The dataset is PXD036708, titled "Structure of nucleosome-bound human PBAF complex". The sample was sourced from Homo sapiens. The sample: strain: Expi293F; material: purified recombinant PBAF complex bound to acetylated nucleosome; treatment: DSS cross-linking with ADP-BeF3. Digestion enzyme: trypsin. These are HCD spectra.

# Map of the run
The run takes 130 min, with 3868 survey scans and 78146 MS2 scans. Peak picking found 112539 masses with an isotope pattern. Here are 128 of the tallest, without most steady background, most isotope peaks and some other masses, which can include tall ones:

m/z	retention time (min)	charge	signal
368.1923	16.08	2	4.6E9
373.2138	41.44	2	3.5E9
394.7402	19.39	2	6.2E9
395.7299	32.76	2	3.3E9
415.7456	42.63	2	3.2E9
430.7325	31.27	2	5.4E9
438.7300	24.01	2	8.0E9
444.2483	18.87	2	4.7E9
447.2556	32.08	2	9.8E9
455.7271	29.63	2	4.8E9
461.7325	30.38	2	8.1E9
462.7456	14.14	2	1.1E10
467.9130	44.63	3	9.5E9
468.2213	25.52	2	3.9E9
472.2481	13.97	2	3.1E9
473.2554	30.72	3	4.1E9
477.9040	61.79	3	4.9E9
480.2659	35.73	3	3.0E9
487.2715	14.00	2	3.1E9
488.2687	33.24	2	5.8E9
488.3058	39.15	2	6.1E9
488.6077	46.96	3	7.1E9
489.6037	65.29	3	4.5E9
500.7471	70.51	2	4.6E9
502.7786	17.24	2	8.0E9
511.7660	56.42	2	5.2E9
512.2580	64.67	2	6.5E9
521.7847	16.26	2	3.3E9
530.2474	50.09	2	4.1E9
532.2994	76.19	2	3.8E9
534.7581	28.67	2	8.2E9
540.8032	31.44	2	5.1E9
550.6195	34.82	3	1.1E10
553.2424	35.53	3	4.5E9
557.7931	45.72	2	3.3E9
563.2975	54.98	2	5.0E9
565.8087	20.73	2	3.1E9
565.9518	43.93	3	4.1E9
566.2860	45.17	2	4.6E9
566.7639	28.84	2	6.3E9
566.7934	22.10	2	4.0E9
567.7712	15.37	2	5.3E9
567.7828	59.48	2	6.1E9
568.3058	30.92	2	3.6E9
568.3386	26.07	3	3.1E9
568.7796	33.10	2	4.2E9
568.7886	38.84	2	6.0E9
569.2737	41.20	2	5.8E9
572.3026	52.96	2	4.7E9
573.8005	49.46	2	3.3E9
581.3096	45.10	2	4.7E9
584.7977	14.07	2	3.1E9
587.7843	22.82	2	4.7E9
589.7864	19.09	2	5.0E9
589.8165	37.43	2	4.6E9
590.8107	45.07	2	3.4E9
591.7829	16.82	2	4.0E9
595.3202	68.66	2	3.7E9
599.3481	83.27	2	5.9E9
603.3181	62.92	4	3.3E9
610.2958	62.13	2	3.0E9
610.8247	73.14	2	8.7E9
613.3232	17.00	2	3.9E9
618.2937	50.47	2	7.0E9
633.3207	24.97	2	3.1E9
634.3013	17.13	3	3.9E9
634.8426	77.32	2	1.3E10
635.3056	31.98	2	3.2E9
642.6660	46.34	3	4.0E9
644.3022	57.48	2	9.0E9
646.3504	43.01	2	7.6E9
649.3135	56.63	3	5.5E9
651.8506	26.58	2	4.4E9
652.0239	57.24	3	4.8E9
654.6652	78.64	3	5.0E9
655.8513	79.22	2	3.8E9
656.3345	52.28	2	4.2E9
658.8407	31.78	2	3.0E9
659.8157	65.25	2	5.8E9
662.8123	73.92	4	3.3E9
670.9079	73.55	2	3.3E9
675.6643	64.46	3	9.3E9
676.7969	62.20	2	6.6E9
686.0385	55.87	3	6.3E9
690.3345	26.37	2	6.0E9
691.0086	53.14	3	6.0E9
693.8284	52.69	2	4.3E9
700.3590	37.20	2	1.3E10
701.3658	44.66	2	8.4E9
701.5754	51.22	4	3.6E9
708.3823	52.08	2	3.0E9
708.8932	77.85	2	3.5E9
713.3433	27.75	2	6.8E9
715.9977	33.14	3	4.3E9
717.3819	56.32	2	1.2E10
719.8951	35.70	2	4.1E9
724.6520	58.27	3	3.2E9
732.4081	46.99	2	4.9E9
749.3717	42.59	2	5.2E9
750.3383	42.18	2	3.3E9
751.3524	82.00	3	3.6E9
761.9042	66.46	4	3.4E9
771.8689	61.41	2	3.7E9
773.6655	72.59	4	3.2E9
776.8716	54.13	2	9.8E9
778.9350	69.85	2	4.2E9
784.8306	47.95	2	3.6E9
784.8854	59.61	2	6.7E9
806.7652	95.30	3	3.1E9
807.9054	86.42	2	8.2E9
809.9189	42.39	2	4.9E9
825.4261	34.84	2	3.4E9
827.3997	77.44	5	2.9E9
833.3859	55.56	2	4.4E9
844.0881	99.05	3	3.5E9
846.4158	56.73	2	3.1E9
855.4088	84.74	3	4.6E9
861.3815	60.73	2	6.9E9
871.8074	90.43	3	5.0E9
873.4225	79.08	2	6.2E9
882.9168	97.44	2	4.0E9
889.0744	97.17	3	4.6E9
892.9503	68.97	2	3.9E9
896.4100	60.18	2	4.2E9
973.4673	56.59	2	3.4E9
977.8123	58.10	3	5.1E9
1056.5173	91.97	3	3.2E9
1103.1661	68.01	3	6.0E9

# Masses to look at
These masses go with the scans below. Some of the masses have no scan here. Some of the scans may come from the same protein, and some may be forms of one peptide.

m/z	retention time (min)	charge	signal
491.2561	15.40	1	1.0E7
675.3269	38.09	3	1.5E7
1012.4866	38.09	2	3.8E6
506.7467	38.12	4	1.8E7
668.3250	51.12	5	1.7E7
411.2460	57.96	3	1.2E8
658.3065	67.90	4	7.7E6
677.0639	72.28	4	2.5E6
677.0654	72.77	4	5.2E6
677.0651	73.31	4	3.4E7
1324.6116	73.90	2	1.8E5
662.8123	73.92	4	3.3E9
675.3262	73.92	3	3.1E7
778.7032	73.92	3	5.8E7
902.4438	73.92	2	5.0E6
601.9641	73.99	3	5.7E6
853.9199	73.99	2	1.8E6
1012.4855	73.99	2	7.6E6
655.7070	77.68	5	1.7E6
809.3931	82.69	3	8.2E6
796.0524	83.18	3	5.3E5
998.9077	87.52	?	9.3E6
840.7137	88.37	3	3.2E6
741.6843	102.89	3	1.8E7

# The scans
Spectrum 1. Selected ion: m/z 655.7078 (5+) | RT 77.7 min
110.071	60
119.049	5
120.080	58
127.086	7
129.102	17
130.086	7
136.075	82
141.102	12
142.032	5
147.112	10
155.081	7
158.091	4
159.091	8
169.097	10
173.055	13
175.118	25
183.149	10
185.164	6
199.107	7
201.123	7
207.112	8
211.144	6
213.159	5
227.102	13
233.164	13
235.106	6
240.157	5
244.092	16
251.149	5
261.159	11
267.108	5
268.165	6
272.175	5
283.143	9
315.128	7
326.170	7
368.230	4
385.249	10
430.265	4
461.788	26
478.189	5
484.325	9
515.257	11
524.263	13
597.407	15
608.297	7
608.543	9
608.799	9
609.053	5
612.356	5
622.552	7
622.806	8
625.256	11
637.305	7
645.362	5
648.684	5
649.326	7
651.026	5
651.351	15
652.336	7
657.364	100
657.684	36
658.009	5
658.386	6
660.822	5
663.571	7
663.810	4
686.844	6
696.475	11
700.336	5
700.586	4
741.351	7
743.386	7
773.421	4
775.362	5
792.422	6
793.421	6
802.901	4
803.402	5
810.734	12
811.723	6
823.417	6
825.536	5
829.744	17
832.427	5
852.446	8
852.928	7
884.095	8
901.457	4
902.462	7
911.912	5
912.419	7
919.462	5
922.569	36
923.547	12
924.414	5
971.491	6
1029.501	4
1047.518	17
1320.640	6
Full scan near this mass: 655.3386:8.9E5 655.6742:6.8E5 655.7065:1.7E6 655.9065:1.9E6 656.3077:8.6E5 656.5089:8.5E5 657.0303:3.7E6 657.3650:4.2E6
Peptide candidates:
1. DGAAYFYGPIFIHPEETEHEPTK[Carbamidomethyl]MFYK, speculative, 15%
2. DGAAYFYGPIFIHPEETEHEPTKM[Carbamidomethyl]FYK, speculative, 15%
The site of the modification is ambiguous.
What each peak is, taking the likeliest candidate:
147.112,y1 +K
971.491,y7
911.912,y14^2
810.734,y19^3
829.744,y20^3 +G
884.095,y21^3 +Y
173.055,b2 +DG
244.092,b3 +A
315.128,b4 +A
478.189,b5 +Y
625.256,b6 +F
775.362,b14^2
129.102,y1-H2O
130.086,y1-NH3
268.165,internal GPI
110.071,imm. H
120.080,imm. F
136.075,imm. Y
912.419,y14^2 iso1

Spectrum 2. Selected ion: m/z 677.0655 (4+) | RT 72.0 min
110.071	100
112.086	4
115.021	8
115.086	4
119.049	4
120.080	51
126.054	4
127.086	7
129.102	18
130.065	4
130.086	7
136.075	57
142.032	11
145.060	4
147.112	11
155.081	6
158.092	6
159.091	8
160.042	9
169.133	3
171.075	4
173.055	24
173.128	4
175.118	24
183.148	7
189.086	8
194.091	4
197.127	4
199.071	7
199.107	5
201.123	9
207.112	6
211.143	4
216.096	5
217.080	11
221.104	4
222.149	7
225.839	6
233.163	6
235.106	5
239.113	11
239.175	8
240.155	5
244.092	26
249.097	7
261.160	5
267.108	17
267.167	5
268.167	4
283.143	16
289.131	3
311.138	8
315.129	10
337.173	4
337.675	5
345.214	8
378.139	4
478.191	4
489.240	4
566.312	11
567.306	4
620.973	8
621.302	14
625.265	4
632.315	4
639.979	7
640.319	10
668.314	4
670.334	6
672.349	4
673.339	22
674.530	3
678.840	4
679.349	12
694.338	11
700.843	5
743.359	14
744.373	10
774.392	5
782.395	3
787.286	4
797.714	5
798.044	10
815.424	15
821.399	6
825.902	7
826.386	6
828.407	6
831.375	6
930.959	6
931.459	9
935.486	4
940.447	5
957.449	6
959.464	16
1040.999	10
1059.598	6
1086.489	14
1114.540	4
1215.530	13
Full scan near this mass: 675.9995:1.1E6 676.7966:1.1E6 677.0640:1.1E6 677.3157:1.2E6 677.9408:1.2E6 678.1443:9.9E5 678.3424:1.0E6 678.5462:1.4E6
Peptide candidates: unassigned

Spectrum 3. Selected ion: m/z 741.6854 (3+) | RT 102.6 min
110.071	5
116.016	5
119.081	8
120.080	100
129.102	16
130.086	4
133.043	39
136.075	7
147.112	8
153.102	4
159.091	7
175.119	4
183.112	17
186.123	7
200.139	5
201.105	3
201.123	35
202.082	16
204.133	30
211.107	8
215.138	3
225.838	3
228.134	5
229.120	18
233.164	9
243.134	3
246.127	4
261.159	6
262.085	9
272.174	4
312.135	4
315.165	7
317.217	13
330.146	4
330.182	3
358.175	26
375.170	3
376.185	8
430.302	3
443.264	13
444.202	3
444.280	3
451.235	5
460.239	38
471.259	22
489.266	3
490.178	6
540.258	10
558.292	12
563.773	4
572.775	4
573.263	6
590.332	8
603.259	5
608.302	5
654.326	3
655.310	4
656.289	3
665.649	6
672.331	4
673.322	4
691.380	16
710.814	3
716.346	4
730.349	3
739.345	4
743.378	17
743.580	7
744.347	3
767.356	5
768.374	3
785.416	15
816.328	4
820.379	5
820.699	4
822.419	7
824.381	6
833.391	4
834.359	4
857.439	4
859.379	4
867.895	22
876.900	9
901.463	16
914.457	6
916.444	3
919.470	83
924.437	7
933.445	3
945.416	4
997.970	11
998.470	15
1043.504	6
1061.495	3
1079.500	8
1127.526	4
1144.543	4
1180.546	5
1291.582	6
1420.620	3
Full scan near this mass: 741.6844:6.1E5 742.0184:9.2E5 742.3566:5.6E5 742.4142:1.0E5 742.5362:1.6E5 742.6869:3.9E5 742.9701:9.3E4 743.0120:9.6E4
Peptide candidates:
1. EVFLSNLEE[Dehydrated]TC[Carbamidomethyl]PMTC[Carbamidomethyl]ILGK, tentative, 50%
2. EVFLSNLE[Dehydrated]ETC[Carbamidomethyl]PMTC[Carbamidomethyl]ILGK, speculative, 30%
The site of the modification is ambiguous.
What each peak is, taking the likeliest candidate:
147.112,y1 +K
204.133,y2 +G
317.217,y3 +L
430.302,y4 +I
590.332,y5 +C[Carbamidomethyl]
691.380,y6 +T
822.419,y7 +M
919.470,y8 +P
460.239,y8^2
1079.500,y9 +C[Carbamidomethyl]
540.258,y9^2
1180.546,y10 +T
1291.582,y11 +E[Dehydrated]
1420.620,y12 +E
710.814,y12^2
767.356,y13^2 +L
824.381,y14^2 +N
867.895,y15^2 +S
924.437,y16^2 +L
997.970,y17^2 +F
665.649,y17^3
229.120,b2 +EV
376.185,b3 +F
489.266,b4 +L
1043.504,b9
1144.543,b10 +T
129.102,y1-H2O
130.086,y1-NH3
186.123,y2-H2O
901.463,y8-H2O
451.235,y8-H2O^2
1061.495,y9-H2O
859.379,y15-NH3^2
211.107,b2-H2O
358.175,b3-H2O
471.259,b4-H2O
558.292,b5-H2O
672.331,b6-H2O
673.322,b6-NH3
785.416,b7-H2O
914.457,b8-H2O
1127.526,b10-NH3
201.123,a2
200.139,internal NL-CO
202.082,internal SN
215.138,internal LE-CO
228.134,internal NL
233.164,internal FL-CO
243.134,internal LE
261.159,internal FL
262.085,internal TC[Carbamidomethyl]
312.135,internal PMT-H2O
315.165,internal LSN
330.146,internal PMT
375.170,internal TC[Carbamidomethyl]I
490.178,internal TC[Carbamidomethyl]PM
603.259,internal PMTC[Carbamidomethyl]I
716.346,internal PMTC[Carbamidomethyl]IL
120.080,imm. F
133.043,imm. C(cam)
998.470,y17^2 iso1

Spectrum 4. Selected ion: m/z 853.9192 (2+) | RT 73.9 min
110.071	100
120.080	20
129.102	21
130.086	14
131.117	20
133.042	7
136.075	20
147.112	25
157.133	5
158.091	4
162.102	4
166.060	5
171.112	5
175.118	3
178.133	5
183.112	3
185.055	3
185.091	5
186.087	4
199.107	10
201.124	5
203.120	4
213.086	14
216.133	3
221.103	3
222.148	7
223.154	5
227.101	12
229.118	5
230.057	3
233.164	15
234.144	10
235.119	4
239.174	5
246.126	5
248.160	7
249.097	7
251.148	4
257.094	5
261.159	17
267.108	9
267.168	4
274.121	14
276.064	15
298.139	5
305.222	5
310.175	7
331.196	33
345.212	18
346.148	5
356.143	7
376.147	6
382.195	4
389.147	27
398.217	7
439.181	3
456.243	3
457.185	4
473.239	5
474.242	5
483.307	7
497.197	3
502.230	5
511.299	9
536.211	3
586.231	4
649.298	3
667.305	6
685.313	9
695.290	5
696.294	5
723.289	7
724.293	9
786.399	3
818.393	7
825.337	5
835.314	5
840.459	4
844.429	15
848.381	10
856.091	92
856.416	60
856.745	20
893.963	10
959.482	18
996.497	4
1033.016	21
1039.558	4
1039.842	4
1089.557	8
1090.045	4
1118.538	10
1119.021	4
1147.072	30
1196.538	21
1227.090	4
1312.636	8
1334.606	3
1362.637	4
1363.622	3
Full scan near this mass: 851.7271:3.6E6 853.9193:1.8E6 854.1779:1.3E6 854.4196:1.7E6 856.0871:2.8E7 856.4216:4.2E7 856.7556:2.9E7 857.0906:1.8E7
Peptide candidates:
1. IFIHPEETEHEPTK, fair, 70%
What each peak is:
147.112,y1 +K
248.160,y2 +T
345.212,y3 +P
1196.538,y10
667.305,y11^2 +H
261.159,b2 +IF
511.299,b4 +IH
1362.637,b11
129.102,y1-H2O
130.086,y1-NH3
456.243,y4-H2O
233.164,a2
483.307,a4
356.143,internal PEE
398.217,internal FIH
497.197,internal ETEH
586.231,internal PEETE
723.289,internal PEETEH
110.071,imm. H
120.080,imm. F

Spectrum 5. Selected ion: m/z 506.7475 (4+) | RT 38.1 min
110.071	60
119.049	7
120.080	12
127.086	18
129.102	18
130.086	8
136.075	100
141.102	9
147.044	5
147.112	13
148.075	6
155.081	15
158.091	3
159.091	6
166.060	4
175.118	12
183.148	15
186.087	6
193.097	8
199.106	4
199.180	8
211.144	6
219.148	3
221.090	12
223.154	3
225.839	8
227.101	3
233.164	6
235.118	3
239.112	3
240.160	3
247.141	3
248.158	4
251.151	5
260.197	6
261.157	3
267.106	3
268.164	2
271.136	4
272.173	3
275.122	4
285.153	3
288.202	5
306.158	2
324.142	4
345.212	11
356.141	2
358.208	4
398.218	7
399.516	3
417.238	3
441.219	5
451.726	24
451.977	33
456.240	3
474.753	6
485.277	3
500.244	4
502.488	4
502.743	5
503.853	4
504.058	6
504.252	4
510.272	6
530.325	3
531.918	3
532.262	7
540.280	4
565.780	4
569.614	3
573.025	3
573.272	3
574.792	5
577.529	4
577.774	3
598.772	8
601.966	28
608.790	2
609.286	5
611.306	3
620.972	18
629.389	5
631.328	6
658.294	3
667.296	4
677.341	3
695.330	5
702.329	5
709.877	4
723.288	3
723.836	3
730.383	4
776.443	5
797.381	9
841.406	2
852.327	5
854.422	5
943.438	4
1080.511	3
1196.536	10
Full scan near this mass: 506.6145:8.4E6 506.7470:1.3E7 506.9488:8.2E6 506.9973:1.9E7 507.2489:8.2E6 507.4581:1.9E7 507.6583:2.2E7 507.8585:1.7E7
Peptide candidates:
1. YGPIFIHPEETEHEPTK, firm, 99%
What each peak is:
147.112,y1 +K
248.158,y2 +T
345.212,y3 +P
611.306,y5 +HE
306.158,y5^2
841.406,y7 +TE
1196.536,y10 +PEE
598.772,y10^2
399.516,y10^3
667.296,y11^2 +H
723.836,y12^2 +I
797.381,y13^2 +F
531.918,y13^3
569.614,y14^3 +I
601.966,y15^3 +P
451.726,y15^4
620.972,y16^3 +G
221.090,b2 +YG
129.102,y1-H2O
130.086,y1-NH3
456.240,y4-H2O
658.294,y11-H2O^2
193.097,a2
502.488,precursor-NH3^4
127.086,internal GP-CO
155.081,internal GP
183.148,internal PI-CO
199.106,internal PT
211.144,internal PI
223.154,internal IH-CO
227.101,internal PE
233.164,internal IF-CO
235.118,internal HP
239.112,internal EH-CO
251.151,internal IH
261.157,internal IF
267.106,internal EH
268.164,internal GPI
356.141,internal PEE
358.208,internal PIF
398.218,internal FIH
723.288,internal PEETEH
110.071,imm. H
120.080,imm. F
136.075,imm. Y
451.977,y15^4 iso1
502.743,precursor-NH3^4 iso1

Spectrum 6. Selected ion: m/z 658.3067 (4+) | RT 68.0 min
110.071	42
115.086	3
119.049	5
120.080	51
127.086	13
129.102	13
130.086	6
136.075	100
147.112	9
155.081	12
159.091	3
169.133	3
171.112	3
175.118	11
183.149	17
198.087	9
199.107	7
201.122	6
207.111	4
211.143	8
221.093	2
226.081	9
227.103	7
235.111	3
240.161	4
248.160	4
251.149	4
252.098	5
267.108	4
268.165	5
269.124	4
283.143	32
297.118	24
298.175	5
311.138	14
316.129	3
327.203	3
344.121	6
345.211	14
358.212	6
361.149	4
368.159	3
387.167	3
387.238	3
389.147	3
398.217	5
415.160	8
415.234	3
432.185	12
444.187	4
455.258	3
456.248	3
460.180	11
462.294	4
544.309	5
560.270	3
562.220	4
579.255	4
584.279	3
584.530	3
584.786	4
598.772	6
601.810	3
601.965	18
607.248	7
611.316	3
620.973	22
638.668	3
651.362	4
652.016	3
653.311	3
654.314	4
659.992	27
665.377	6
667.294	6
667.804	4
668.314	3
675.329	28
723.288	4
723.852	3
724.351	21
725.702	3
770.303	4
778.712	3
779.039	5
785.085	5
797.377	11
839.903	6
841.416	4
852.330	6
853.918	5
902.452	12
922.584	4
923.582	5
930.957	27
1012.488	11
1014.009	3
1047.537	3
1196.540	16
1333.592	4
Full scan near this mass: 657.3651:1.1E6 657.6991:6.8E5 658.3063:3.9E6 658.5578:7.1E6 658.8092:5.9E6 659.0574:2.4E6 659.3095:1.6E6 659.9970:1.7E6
Compared with scan 5, the neutral mass is about 606.24 Da heavier. Shared peaks include scan 5's y5, y10, y10^2, y11^2, y12^2, y13^2, y15^3 and y16^3.
Peptide candidates:
1. D[Dehydrated]GAAYFYGPIFIHPEETEHEPTK, good, 85%
What each peak is:
147.112,y1 +K
248.160,y2 +T
345.211,y3 +P
611.316,y5 +HE
1196.540,y10
598.772,y10^2
1333.592,y11 +H
667.294,y11^2
723.852,y12^2 +I
797.377,y13^2 +F
853.918,y14^2 +I
902.452,y15^2 +P
601.965,y15^3
930.957,y16^2 +G
620.973,y16^3
1012.488,y17^2 +Y
675.329,y17^3
724.351,y18^3 +F
778.712,y19^3 +Y
226.081,b3 +D[Dehydrated]GA
297.118,b4 +A
460.180,b5 +Y
607.248,b6 +F
770.303,b7 +Y
129.102,y1-H2O
130.086,y1-NH3
327.203,y3-H2O
456.248,y4-H2O
198.087,a3
269.124,a4
432.185,a5
579.255,a6
127.086,internal GP-CO
155.081,internal GP
171.112,internal PT-CO
183.149,internal PI-CO
199.107,internal PT
211.143,internal PI
221.093,internal YG
227.103,internal PE
251.149,internal IH
267.108,internal EH
268.165,internal GPI
283.143,internal YF-CO
311.138,internal YF
358.212,internal PIF
368.159,internal FYG
398.217,internal FIH
415.234,internal GPIF
723.288,internal PEETEH
110.071,imm. H
120.080,imm. F
136.075,imm. Y
779.039,y19^3 iso1

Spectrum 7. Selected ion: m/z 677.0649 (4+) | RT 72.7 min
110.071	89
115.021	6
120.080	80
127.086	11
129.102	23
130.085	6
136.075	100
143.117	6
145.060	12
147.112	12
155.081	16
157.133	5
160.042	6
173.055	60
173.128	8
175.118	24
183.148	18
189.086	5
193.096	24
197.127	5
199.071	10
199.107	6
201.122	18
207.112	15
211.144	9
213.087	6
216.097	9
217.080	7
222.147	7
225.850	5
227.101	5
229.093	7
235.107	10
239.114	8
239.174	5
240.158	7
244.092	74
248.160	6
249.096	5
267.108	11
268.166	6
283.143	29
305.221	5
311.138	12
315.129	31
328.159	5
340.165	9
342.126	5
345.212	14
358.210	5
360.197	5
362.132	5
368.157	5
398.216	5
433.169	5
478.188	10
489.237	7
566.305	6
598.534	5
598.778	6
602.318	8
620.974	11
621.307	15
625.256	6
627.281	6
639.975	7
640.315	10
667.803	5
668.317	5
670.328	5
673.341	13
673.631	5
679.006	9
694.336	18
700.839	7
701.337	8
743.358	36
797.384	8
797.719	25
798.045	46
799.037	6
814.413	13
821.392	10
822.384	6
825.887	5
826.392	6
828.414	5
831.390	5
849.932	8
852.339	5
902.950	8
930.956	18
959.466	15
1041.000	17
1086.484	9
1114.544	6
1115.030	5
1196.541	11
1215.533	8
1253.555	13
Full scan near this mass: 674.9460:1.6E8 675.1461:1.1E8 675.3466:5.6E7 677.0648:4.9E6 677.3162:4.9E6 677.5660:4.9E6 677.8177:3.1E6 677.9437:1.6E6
Peptide candidates:
1. DGAAYFYGPIFIHPEETEH[Carbamidomethyl]EPTK, tentative, 45%
2. DGAAYFYGPIFIHPEETE[Carbamidomethyl]HEPTK, speculative, 10%
3. DGAAYFYGPIFIHPEETEHE[Carbamidomethyl]PTK, speculative, 10%
The site of the modification is ambiguous.
What each peak is, taking the likeliest candidate:
147.112,y1 +K
248.160,y2 +T
345.212,y3 +P
797.384,y6 +EH[Carbamidomethyl]E
1253.555,y10
627.281,y10^2
825.887,y13^2 +FIH
930.956,y15^2 +PI
620.974,y15^3
959.466,y16^2 +G
639.975,y16^3
1041.000,y17^2 +Y
694.336,y17^3
1114.544,y18^2 +F
743.358,y18^3
797.719,y19^3 +Y
821.392,y20^3 +A
173.055,b2 +DG
244.092,b3 +A
315.129,b4 +A
478.188,b5 +Y
625.256,b6 +F
129.102,y1-H2O
130.085,y1-NH3
145.060,a2
216.097,a3
127.086,internal GP-CO
155.081,internal GP
183.148,internal PI-CO
199.107,internal PT
207.112,internal AY-CO
211.144,internal PI
227.101,internal PE
235.107,internal AY
268.166,internal GPI
283.143,internal YF-CO
311.138,internal YF
358.210,internal PIF
368.157,internal FYG
398.216,internal FIH
110.071,imm. H
120.080,imm. F
136.075,imm. Y
621.307,y15^3 iso1
640.315,y16^3 iso1
826.392,y13^2 iso1

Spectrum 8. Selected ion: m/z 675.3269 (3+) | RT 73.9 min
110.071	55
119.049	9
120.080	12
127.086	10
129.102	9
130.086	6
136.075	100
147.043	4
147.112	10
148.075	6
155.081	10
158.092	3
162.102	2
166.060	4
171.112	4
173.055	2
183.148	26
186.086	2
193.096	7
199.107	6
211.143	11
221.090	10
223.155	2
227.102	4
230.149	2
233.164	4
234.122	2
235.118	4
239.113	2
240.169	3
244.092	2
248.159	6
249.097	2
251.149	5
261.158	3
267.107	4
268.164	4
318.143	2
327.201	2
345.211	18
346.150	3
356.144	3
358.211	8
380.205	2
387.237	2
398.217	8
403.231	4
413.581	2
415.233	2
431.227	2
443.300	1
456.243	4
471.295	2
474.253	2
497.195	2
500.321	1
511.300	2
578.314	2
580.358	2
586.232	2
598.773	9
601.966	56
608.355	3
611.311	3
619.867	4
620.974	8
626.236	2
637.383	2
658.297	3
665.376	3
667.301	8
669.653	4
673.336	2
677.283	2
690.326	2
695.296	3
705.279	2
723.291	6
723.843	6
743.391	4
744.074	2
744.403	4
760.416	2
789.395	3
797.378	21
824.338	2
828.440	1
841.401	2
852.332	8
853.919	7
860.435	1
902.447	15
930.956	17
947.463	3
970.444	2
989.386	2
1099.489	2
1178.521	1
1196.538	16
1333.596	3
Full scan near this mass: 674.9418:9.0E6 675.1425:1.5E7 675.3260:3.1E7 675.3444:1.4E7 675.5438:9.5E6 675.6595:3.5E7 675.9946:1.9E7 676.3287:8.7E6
Same neutral mass as scan 5, at another charge, but 36 min later. Shared peaks include scan 5's y7, y10, y10^2, y11^2, y12^2, y13^2, y15^3 and y16^3.
Peptide candidates:
1. YGPIFIHPEETEHEPTK, firm, 99%
What each peak is:
147.112,y1 +K
248.159,y2 +T
345.211,y3 +P
474.253,y4 +E
611.311,y5 +H
841.401,y7 +TE
970.444,y8 +E
1099.489,y9 +E
1196.538,y10 +P
598.773,y10^2
1333.596,y11 +H
667.301,y11^2
723.843,y12^2 +I
797.378,y13^2 +F
853.919,y14^2 +I
902.447,y15^2 +P
601.966,y15^3
930.956,y16^2 +G
620.974,y16^3
221.090,b2 +YG
318.143,b3 +P
431.227,b4 +I
828.440,b7 +FIH
129.102,y1-H2O
130.086,y1-NH3
230.149,y2-H2O
327.201,y3-H2O
456.243,y4-H2O
1178.521,y10-H2O
658.297,y11-H2O^2
193.096,a2
403.231,a4
669.653,precursor-NH3^3
127.086,internal GP-CO
155.081,internal GP
171.112,internal PT-CO
183.148,internal PI-CO
199.107,internal PT
211.143,internal PI
223.155,internal IH-CO
227.102,internal PE
233.164,internal IF-CO
235.118,internal HP
239.113,internal EH-CO
249.097,internal EH-H2O
251.149,internal IH
261.158,internal IF
267.107,internal EH
268.164,internal GPI
356.144,internal PEE
358.211,internal PIF
398.217,internal FIH
415.233,internal GPIF
471.295,internal PIFI
497.195,internal ETEH
511.300,internal IFIH
586.232,internal PEETE
608.355,internal PIFIH
723.291,internal PEETEH
110.071,imm. H
120.080,imm. F
136.075,imm. Y

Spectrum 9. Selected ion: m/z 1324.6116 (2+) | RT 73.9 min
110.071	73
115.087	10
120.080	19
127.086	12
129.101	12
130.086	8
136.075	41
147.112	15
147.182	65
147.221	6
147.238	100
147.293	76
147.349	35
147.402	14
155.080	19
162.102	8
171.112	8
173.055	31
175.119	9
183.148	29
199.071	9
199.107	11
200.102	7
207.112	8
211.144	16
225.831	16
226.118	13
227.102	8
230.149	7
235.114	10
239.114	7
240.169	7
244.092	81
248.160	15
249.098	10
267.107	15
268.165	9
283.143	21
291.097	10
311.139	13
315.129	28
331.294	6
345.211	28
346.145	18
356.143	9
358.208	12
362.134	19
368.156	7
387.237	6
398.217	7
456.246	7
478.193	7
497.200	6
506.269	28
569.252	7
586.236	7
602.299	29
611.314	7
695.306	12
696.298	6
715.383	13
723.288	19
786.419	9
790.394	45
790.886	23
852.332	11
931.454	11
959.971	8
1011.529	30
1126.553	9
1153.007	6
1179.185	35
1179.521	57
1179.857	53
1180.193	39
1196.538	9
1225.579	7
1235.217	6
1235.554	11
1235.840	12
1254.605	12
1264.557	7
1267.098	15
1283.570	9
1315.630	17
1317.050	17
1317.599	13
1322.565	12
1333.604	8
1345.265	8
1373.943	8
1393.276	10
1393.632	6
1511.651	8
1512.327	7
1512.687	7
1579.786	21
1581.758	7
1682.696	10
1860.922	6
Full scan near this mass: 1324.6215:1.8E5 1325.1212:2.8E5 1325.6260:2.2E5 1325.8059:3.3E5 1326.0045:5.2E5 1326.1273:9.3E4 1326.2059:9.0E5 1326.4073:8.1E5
Compared with scan 6, this peptide measures about 18.01 Da heavier. Recurring here: scan 6's y1, y2, y3, y5, y10 and y11. Shifted by that mass: that scan's b3 to 244.092, b4 to 315.129, b5 to 478.193.
Peptide candidates:
1. DGAAYFYGPIFIHPEETEHEPTK, firm, 99%
What each peak is:
147.112,y1 +K
248.160,y2 +T
345.211,y3 +P
611.314,y5 +HE
1196.538,y10
1333.604,y11 +H
1860.922,y16
1267.098,y22^2
173.055,b2 +DG
244.092,b3 +A
315.129,b4 +A
478.193,b5 +Y
1315.630,b12
129.101,y1-H2O
130.086,y1-NH3
230.149,y2-H2O
456.246,y4-H2O
1179.521,y10-NH3
200.102,internal GAA
268.165,internal GPI
356.143,internal PEE
368.156,internal FYG
398.217,internal FIH
497.200,internal ETEH
586.236,internal PEETE
723.288,internal PEETEH
110.071,imm. H
120.080,imm. F
136.075,imm. Y

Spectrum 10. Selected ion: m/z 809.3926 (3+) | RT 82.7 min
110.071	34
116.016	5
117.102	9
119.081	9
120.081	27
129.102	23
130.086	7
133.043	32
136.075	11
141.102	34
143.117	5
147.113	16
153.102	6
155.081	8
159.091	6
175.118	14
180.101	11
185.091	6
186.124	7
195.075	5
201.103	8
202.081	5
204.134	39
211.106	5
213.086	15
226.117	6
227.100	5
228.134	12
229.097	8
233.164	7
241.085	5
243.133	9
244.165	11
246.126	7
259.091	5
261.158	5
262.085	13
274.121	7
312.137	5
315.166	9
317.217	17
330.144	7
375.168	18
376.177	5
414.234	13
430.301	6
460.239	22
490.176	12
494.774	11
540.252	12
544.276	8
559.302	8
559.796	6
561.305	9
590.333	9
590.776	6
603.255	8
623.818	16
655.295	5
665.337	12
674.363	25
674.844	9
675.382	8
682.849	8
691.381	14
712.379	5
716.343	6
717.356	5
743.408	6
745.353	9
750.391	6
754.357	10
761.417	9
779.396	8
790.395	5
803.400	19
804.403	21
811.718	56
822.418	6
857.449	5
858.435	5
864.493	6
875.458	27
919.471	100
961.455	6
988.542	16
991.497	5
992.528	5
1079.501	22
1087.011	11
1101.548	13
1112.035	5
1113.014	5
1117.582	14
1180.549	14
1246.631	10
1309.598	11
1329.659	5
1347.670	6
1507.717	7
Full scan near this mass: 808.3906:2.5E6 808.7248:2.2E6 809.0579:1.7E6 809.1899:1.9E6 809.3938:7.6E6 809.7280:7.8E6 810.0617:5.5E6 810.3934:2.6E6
Peptide candidates:
1. KE[Carbamidomethyl]VFLSNLEETC[Carbamidomethyl]PMTC[Carbamidomethyl]ILGK, speculative, 35%
2. K[Carbamidomethyl]EVFLSNLEETC[Carbamidomethyl]PMTC[Carbamidomethyl]ILGK, speculative, 30%
3. [Carbamidomethyl]-KEVFLSNLEETC[Carbamidomethyl]PMTC[Carbamidomethyl]ILGK, speculative, 25%
The site of the modification is ambiguous.
What each peak is, taking the likeliest candidate:
147.113,y1 +K
204.134,y2 +G
317.217,y3 +L
430.301,y4 +I
590.333,y5 +C[Carbamidomethyl]
691.381,y6 +T
822.418,y7 +M
919.471,y8 +P
460.239,y8^2
1079.501,y9 +C[Carbamidomethyl]
540.252,y9^2
1180.549,y10 +T
590.776,y10^2
1309.598,y11 +E
655.295,y11^2
315.166,b2 +KE[Carbamidomethyl]
414.234,b3 +V
561.305,b4 +F
761.417,b6 +LS
875.458,b7 +N
988.542,b8 +L
494.774,b8^2
1117.582,b9 +E
559.302,b9^2
1246.631,b10 +E
623.818,b10^2
1347.670,b11 +T
1507.717,b12 +C[Carbamidomethyl]
754.357,b12^2
1112.035,b18^2
129.102,y1-H2O
130.086,y1-NH3
186.124,y2-H2O
804.403,y7-H2O
544.276,b4-NH3
743.408,b6-H2O
857.449,b7-H2O
858.435,b7-NH3
1329.659,b11-H2O
665.337,b11-H2O^2
745.353,b12-H2O^2
202.081,internal SN
228.134,internal NL
233.164,internal FL-CO
243.133,internal LE
246.126,internal C[Carbamidomethyl]I-CO
259.091,internal EE
261.158,internal FL
262.085,internal TC[Carbamidomethyl]
274.121,internal C[Carbamidomethyl]I
375.168,internal TC[Carbamidomethyl]I
490.176,internal TC[Carbamidomethyl]PM
716.343,internal PMTC[Carbamidomethyl]IL
120.081,imm. F
133.043,imm. C(cam)

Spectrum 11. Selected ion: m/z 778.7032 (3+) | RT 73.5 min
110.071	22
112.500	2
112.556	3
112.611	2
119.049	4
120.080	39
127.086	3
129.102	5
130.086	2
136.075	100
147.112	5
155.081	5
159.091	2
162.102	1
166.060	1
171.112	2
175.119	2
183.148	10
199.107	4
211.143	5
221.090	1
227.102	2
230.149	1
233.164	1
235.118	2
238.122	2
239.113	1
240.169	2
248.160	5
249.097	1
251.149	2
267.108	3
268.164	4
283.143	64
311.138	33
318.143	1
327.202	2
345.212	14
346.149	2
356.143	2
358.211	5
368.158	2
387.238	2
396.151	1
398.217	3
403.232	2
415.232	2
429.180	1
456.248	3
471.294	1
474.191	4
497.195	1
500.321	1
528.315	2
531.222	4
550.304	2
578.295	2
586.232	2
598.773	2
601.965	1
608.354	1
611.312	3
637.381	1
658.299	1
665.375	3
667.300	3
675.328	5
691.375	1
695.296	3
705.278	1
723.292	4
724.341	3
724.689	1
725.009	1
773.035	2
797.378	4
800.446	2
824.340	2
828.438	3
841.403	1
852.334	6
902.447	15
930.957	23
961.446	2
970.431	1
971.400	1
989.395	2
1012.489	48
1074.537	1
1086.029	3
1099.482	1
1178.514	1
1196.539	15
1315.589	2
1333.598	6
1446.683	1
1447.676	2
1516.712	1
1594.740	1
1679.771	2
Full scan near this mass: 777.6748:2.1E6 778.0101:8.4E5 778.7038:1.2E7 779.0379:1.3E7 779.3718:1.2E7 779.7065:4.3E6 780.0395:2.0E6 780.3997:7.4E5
Compared with scan 5, the neutral mass is about 310.13 Da heavier. Recurring here: that scan's y2, y3, y5, y7, y10, y10^2, y11^2 and y13^2. Moved by the same mass: that scan's b2 to 531.222 (b4 here).
Peptide candidates:
1. YFYGPIFIHPEETEHEPTK, firm, 99%
What each peak is:
147.112,y1 +K
248.160,y2 +T
345.212,y3 +P
611.312,y5 +HE
841.403,y7 +TE
1099.482,y9 +EE
1196.539,y10 +P
598.773,y10^2
1333.598,y11 +H
667.300,y11^2
1446.683,y12 +I
797.378,y13^2 +F
902.447,y15^2 +PI
930.957,y16^2 +G
1012.489,y17^2 +Y
675.328,y17^3
1086.029,y18^2 +F
311.138,b2 +YF
531.222,b4 +YG
1594.740,b13
129.102,y1-H2O
130.086,y1-NH3
230.149,y2-H2O
327.202,y3-H2O
456.248,y4-H2O
1315.589,y11-H2O
658.299,y11-H2O^2
283.143,a2
773.035,precursor-NH3^3
127.086,internal GP-CO
155.081,internal GP
171.112,internal PT-CO
183.148,internal PI-CO
199.107,internal PT
211.143,internal PI
221.090,internal YG
227.102,internal PE
235.118,internal HP
239.113,internal EH-CO
249.097,internal EH-H2O
251.149,internal IH
267.108,internal EH
268.164,internal GPI
318.143,internal YGP
356.143,internal PEE
358.211,internal PIF
368.158,internal FYG
396.151,internal EHE
398.217,internal FIH
415.232,internal GPIF
471.294,internal PIFI
497.195,internal ETEH
586.232,internal PEETE
608.354,internal PIFIH
723.292,internal PEETEH
110.071,imm. H
120.080,imm. F
136.075,imm. Y
1447.676,y12 iso1

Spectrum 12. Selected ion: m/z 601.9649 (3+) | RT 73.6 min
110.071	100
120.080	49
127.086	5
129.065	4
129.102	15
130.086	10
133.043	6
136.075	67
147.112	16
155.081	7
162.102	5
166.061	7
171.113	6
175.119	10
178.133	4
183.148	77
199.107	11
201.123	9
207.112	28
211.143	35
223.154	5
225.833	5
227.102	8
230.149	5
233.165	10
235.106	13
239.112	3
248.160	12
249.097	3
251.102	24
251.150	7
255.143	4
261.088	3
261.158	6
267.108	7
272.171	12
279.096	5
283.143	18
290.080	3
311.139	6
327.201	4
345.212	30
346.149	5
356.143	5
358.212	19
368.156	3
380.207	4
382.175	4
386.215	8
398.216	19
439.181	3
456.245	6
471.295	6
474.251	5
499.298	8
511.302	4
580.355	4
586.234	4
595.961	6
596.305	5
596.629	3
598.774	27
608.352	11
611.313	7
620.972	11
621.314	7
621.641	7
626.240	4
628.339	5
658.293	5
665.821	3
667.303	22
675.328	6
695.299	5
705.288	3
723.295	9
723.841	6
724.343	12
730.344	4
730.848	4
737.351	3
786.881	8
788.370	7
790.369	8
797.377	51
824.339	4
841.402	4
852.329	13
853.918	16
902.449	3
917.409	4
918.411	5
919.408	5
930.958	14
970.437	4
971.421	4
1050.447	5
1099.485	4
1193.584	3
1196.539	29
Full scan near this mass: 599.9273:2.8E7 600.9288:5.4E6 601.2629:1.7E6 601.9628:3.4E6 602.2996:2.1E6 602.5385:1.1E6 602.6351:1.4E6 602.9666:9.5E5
Relative to scan 8, this peptide measures about 220.09 Da lighter. Shared peaks include scan 8's y8, y9, y10, y10^2, y11^2, y12^2, y13^2 and y14^2. Shifted by that mass: scan 8's b4 to 211.143 (b2 here), b7 to 608.352 (b5 here).
Peptide candidates:
1. PIFIHPEETEHEPTK, firm, 99%
What each peak is:
147.112,y1 +K
248.160,y2 +T
345.212,y3 +P
474.251,y4 +E
611.313,y5 +H
841.402,y7 +TE
970.437,y8 +E
1099.485,y9 +E
1196.539,y10 +P
598.774,y10^2
667.303,y11^2 +H
723.841,y12^2 +I
797.377,y13^2 +F
853.918,y14^2 +I
211.143,b2 +PI
358.212,b3 +F
471.295,b4 +I
608.352,b5 +H
1193.584,b10
665.821,b11^2 +H
730.344,b12^2 +E
129.102,y1-H2O
130.086,y1-NH3
230.149,y2-H2O
327.201,y3-H2O
456.245,y4-H2O
658.293,y11-H2O^2
788.370,y13-H2O^2
183.148,a2
580.355,a5
595.961,precursor-H2O^3
902.449,precursor^2
171.113,internal PT-CO
199.107,internal PT
223.154,internal IH-CO
227.102,internal PE
233.165,internal IF-CO
239.112,internal EH-CO
249.097,internal EH-H2O
251.150,internal IH
261.158,internal IF
267.108,internal EH
356.143,internal PEE
368.156,internal TEH
398.216,internal FIH
511.302,internal IFIH
586.234,internal PEETE
723.295,internal PEETEH
110.071,imm. H
120.080,imm. F
730.848,b12^2 iso1

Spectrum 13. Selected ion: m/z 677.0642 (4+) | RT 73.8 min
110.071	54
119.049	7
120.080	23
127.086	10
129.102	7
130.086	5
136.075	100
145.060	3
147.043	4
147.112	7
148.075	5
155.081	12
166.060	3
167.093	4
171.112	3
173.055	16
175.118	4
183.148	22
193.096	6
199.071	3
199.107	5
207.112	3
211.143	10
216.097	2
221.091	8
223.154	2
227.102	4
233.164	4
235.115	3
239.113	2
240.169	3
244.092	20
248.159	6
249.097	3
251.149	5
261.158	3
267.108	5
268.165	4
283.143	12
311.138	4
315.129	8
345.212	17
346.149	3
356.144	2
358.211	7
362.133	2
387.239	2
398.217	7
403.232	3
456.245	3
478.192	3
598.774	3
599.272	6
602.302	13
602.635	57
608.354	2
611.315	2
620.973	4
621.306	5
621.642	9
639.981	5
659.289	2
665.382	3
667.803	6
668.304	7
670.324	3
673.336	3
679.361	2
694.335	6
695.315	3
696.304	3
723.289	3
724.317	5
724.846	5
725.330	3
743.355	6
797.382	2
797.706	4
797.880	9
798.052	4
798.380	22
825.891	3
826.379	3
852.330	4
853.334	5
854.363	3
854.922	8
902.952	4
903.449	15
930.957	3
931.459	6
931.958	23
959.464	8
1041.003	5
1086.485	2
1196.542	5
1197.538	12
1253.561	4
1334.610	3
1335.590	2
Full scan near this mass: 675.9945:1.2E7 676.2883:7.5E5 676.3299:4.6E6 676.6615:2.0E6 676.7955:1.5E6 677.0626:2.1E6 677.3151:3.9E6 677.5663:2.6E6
Relative to scan 9, this peptide measures about 57.02 Da heavier. Recurring here: that scan's b3, b4, b5, y1, y2, y3, y5 and y10.
Peptide candidates:
1. DGAAYFYGPIFIH[Carbamidomethyl]PEETEHEPTK, tentative, 55%
2. DGAAYFYGPIFIHPEETE[Carbamidomethyl]HEPTK, speculative, 10%
The site of the modification is ambiguous.
What each peak is, taking the likeliest candidate:
147.112,y1 +K
248.159,y2 +T
345.212,y3 +P
611.315,y5 +HE
1196.542,y10
598.774,y10^2
825.891,y13^2 +FIH[Carbamidomethyl]
930.957,y15^2 +PI
620.973,y15^3
959.464,y16^2 +G
639.981,y16^3
1041.003,y17^2 +Y
694.335,y17^3
743.355,y18^3 +F
797.706,y19^3 +Y
173.055,b2 +DG
244.092,b3 +A
315.129,b4 +A
478.192,b5 +Y
129.102,y1-H2O
130.086,y1-NH3
456.245,y4-H2O
145.060,a2
216.097,a3
127.086,internal GP-CO
155.081,internal GP
171.112,internal PT-CO
183.148,internal PI-CO
193.096,internal YG-CO
199.107,internal PT
211.143,internal PI
221.091,internal YG
227.102,internal PE
233.164,internal IF-CO
239.113,internal EH-CO
249.097,internal EH-H2O
261.158,internal IF
267.108,internal EH
268.165,internal GPI
283.143,internal YF-CO
311.138,internal YF
356.144,internal PEE
358.211,internal PIF
723.289,internal PEETEH
110.071,imm. H
120.080,imm. F
136.075,imm. Y
621.306,y15^3 iso1
621.642,y15^3 iso2
931.459,y15^2 iso1

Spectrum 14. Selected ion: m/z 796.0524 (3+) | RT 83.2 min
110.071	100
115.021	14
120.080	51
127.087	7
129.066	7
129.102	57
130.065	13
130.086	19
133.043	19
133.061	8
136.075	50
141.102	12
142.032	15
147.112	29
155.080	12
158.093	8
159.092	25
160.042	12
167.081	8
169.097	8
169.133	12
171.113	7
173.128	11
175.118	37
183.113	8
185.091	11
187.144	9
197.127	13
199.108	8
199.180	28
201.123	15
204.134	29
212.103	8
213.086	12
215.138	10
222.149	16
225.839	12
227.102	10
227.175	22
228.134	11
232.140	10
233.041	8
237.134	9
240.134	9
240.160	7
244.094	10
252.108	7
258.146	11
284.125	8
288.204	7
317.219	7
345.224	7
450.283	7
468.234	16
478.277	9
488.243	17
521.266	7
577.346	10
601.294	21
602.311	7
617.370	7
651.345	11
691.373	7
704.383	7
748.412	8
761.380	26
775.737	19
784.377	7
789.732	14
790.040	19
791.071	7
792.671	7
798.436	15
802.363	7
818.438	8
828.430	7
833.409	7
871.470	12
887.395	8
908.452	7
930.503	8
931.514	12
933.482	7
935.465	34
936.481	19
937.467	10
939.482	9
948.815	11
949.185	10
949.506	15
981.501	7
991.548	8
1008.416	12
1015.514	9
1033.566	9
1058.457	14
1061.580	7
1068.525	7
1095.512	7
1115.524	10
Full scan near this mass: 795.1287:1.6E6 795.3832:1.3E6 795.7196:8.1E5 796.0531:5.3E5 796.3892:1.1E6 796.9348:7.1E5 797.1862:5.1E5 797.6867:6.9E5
Peptide candidates:
1. KEVFLSNLEETC[Carbamidomethyl]PM[Oxidation]TC[Carbamidomethyl]ILGK selected as M+1, firm, 99%
What each peak is:
147.112,y1 +K
204.134,y2 +G
317.219,y3 +L
691.373,y6 +TC[Carbamidomethyl]I
935.465,y8 +PM[Oxidation]
468.234,y8^2
1095.512,y9 +C[Carbamidomethyl]
784.377,y13^2
258.146,b2 +KE
617.370,b5 +VFL
818.438,b7 +SN
931.514,b8 +L
129.102,y1-H2O
130.086,y1-NH3
871.470,y8-CH4SO
240.134,b2-H2O
789.732,precursor-H2O^3
790.040,precursor-NH3^3
120.080,imm. F
133.043,imm. C(cam)

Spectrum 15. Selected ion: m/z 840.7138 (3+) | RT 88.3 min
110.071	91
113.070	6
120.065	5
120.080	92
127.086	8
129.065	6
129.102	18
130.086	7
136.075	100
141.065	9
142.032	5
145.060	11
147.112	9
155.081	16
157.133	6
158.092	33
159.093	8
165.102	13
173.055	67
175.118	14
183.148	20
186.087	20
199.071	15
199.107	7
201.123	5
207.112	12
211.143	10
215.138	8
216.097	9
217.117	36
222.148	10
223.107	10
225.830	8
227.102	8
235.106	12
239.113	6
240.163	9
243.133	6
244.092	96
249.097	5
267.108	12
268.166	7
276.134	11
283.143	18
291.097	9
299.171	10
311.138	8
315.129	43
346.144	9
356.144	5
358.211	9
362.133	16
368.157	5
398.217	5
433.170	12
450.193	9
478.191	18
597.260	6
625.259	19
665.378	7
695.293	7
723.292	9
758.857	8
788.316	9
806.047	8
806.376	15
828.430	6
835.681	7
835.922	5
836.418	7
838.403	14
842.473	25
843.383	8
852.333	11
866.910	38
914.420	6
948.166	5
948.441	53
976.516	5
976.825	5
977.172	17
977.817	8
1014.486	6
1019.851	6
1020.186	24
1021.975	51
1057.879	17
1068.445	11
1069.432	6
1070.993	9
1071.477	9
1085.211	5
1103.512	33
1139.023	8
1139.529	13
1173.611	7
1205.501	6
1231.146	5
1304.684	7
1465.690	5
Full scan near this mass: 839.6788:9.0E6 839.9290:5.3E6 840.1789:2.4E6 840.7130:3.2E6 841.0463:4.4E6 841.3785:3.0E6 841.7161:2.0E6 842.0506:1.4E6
Relative to scan 9, this peptide measures about 128.09 Da lighter. The peaks in common include that scan's b2, b3, b4 and b5. Moved by the same mass: that scan's y3 to 217.117 (y2 here), y10 to 1068.445 (y9 here), y11 to 1205.501 (y10 here).
Peptide candidates:
1. DGAAYFYGPIFIHPEETEHEPT, firm, 99%
What each peak is:
120.065,y1 +T
217.117,y2 +P
1068.445,y9
1205.501,y10 +H
838.403,y14^2
866.910,y15^2 +G
948.441,y16^2 +Y
1021.975,y17^2 +F
1103.512,y18^2 +Y
1139.023,y19^2 +A
173.055,b2 +DG
244.092,b3 +A
315.129,b4 +A
478.191,b5 +Y
625.259,b6 +F
788.316,b7 +Y
199.107,y2-H2O
695.293,y6-H2O
145.060,a2
216.097,a3
450.193,a5
597.260,a6
127.086,internal GP-CO
129.065,internal GA
155.081,internal GP
183.148,internal PI-CO
207.112,internal AY-CO
211.143,internal PI
227.102,internal PE
235.106,internal AY
239.113,internal EH-CO
249.097,internal EH-H2O
267.108,internal EH
268.166,internal GPI
283.143,internal YF-CO
311.138,internal YF
356.144,internal PEE
358.211,internal PIF
368.157,internal FYG
398.217,internal FIH
723.292,internal PEETEH
110.071,imm. H
120.080,imm. F
136.075,imm. Y
1139.529,y19^2 iso1

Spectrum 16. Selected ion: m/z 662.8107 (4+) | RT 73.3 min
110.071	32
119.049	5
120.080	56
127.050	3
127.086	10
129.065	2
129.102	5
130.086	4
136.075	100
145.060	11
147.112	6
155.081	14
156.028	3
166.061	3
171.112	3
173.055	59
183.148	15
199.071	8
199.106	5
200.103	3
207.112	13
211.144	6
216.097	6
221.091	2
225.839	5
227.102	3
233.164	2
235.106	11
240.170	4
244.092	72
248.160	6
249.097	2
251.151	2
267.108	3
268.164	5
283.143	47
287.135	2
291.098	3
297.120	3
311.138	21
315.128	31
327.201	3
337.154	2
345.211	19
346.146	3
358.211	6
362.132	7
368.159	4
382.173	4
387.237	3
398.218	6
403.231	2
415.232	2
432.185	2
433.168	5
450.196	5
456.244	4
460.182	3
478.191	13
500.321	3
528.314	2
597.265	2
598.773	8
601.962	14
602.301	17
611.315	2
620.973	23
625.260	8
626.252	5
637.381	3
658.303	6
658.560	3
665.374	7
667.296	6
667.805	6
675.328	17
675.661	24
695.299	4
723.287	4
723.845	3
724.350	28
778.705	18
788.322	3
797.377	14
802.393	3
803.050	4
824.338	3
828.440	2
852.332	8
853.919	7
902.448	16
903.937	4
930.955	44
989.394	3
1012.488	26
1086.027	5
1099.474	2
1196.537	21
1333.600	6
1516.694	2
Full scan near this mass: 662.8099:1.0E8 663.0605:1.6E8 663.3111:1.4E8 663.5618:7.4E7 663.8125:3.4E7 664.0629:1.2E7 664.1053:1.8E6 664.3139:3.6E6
The same neutral mass as scan 9, in a different charge state. Shared peaks include scan 9's b4, b5, y1, y2, y3, y5, y10 and y11.
Peptide candidates:
1. DGAAYFYGPIFIHPEETEHEPTK, firm, 99%
What each peak is:
147.112,y1 +K
248.160,y2 +T
345.211,y3 +P
611.315,y5 +HE
1196.537,y10
598.773,y10^2
1333.600,y11 +H
667.296,y11^2
723.845,y12^2 +I
797.377,y13^2 +F
853.919,y14^2 +I
902.448,y15^2 +P
601.962,y15^3
930.955,y16^2 +G
620.973,y16^3
1012.488,y17^2 +Y
675.328,y17^3
1086.027,y18^2 +F
724.350,y18^3
778.705,y19^3 +Y
173.055,b2 +DG
244.092,b3 +A
315.128,b4 +A
478.191,b5 +Y
625.260,b6 +F
788.322,b7 +Y
129.102,y1-H2O
130.086,y1-NH3
327.201,y3-H2O
456.244,y4-H2O
297.120,b4-H2O
460.182,b5-H2O
145.060,a2
216.097,a3
287.135,a4
450.196,a5
597.265,a6
658.303,precursor-H2O^4
658.560,precursor-NH3^4
127.086,internal GP-CO
129.065,internal GA
155.081,internal GP
171.112,internal PT-CO
183.148,internal PI-CO
199.106,internal PT
200.103,internal GAA
207.112,internal AY-CO
211.144,internal PI
221.091,internal YG
227.102,internal PE
235.106,internal AY
249.097,internal EH-H2O
251.151,internal IH
267.108,internal EH
268.164,internal GPI
283.143,internal YF-CO
311.138,internal YF
358.211,internal PIF
368.159,internal FYG
382.173,internal AYF
398.218,internal FIH
415.232,internal GPIF
723.287,internal PEETEH
110.071,imm. H
120.080,imm. F
136.075,imm. Y
602.301,y15^3 iso1
675.661,y17^3 iso1

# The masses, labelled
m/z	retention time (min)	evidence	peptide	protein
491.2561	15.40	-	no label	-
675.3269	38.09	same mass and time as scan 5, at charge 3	YGPIFIHPEETEHEPTK	PBRM1
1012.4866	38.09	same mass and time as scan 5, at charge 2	YGPIFIHPEETEHEPTK	PBRM1
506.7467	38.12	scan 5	YGPIFIHPEETEHEPTK	PBRM1
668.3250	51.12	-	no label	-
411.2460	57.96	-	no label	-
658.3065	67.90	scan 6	D[Dehydrated]GAAYFYGPIFIHPEETEHEPTK	PBRM1
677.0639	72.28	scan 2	no label	-
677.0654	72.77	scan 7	DGAAYFYGPIFIHPEETEH[Carbamidomethyl]EPTK (only a guess)	PBRM1, if the peptide is right
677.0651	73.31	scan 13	DGAAYFYGPIFIH[Carbamidomethyl]PEETEHEPTK (uncertain)	PBRM1, if the peptide is right
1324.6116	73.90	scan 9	DGAAYFYGPIFIHPEETEHEPTK	PBRM1
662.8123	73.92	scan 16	DGAAYFYGPIFIHPEETEHEPTK	PBRM1
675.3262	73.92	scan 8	YGPIFIHPEETEHEPTK	PBRM1
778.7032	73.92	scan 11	YFYGPIFIHPEETEHEPTK	PBRM1
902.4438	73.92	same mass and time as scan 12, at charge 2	PIFIHPEETEHEPTK	PBRM1
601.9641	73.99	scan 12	PIFIHPEETEHEPTK	PBRM1
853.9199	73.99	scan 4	IFIHPEETEHEPTK (uncertain)	PBRM1, if the peptide is right
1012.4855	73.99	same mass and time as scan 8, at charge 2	YGPIFIHPEETEHEPTK	PBRM1
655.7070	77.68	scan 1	DGAAYFYGPIFIHPEETEHEPTK[Carbamidomethyl]MFYK (only a guess)	PBRM1, if the peptide is right
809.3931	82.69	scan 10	KE[Carbamidomethyl]VFLSNLEETC[Carbamidomethyl]PMTC[Carbamidomethyl]ILGK (site uncertain)	PBRM1
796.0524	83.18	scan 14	KEVFLSNLEETC[Carbamidomethyl]PM[Oxidation]TC[Carbamidomethyl]ILGK selected as M+1	PBRM1
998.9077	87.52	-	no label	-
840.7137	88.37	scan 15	DGAAYFYGPIFIHPEETEHEPT	PBRM1
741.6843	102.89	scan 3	EVFLSNLEE[Dehydrated]TC[Carbamidomethyl]PMTC[Carbamidomethyl]ILGK (site uncertain)	PBRM1

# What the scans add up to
- Scans 3, 5, 6, 8, 9, 10, 11, 12, 14, 15 and 16: 7 peptides of Protein polybromo-1 (PBRM1, Q86U86). These scans cover residues 1186-1208 and 1213-1232 of its 1689 residues. Scans 1, 4, 7 and 13 may belong here too.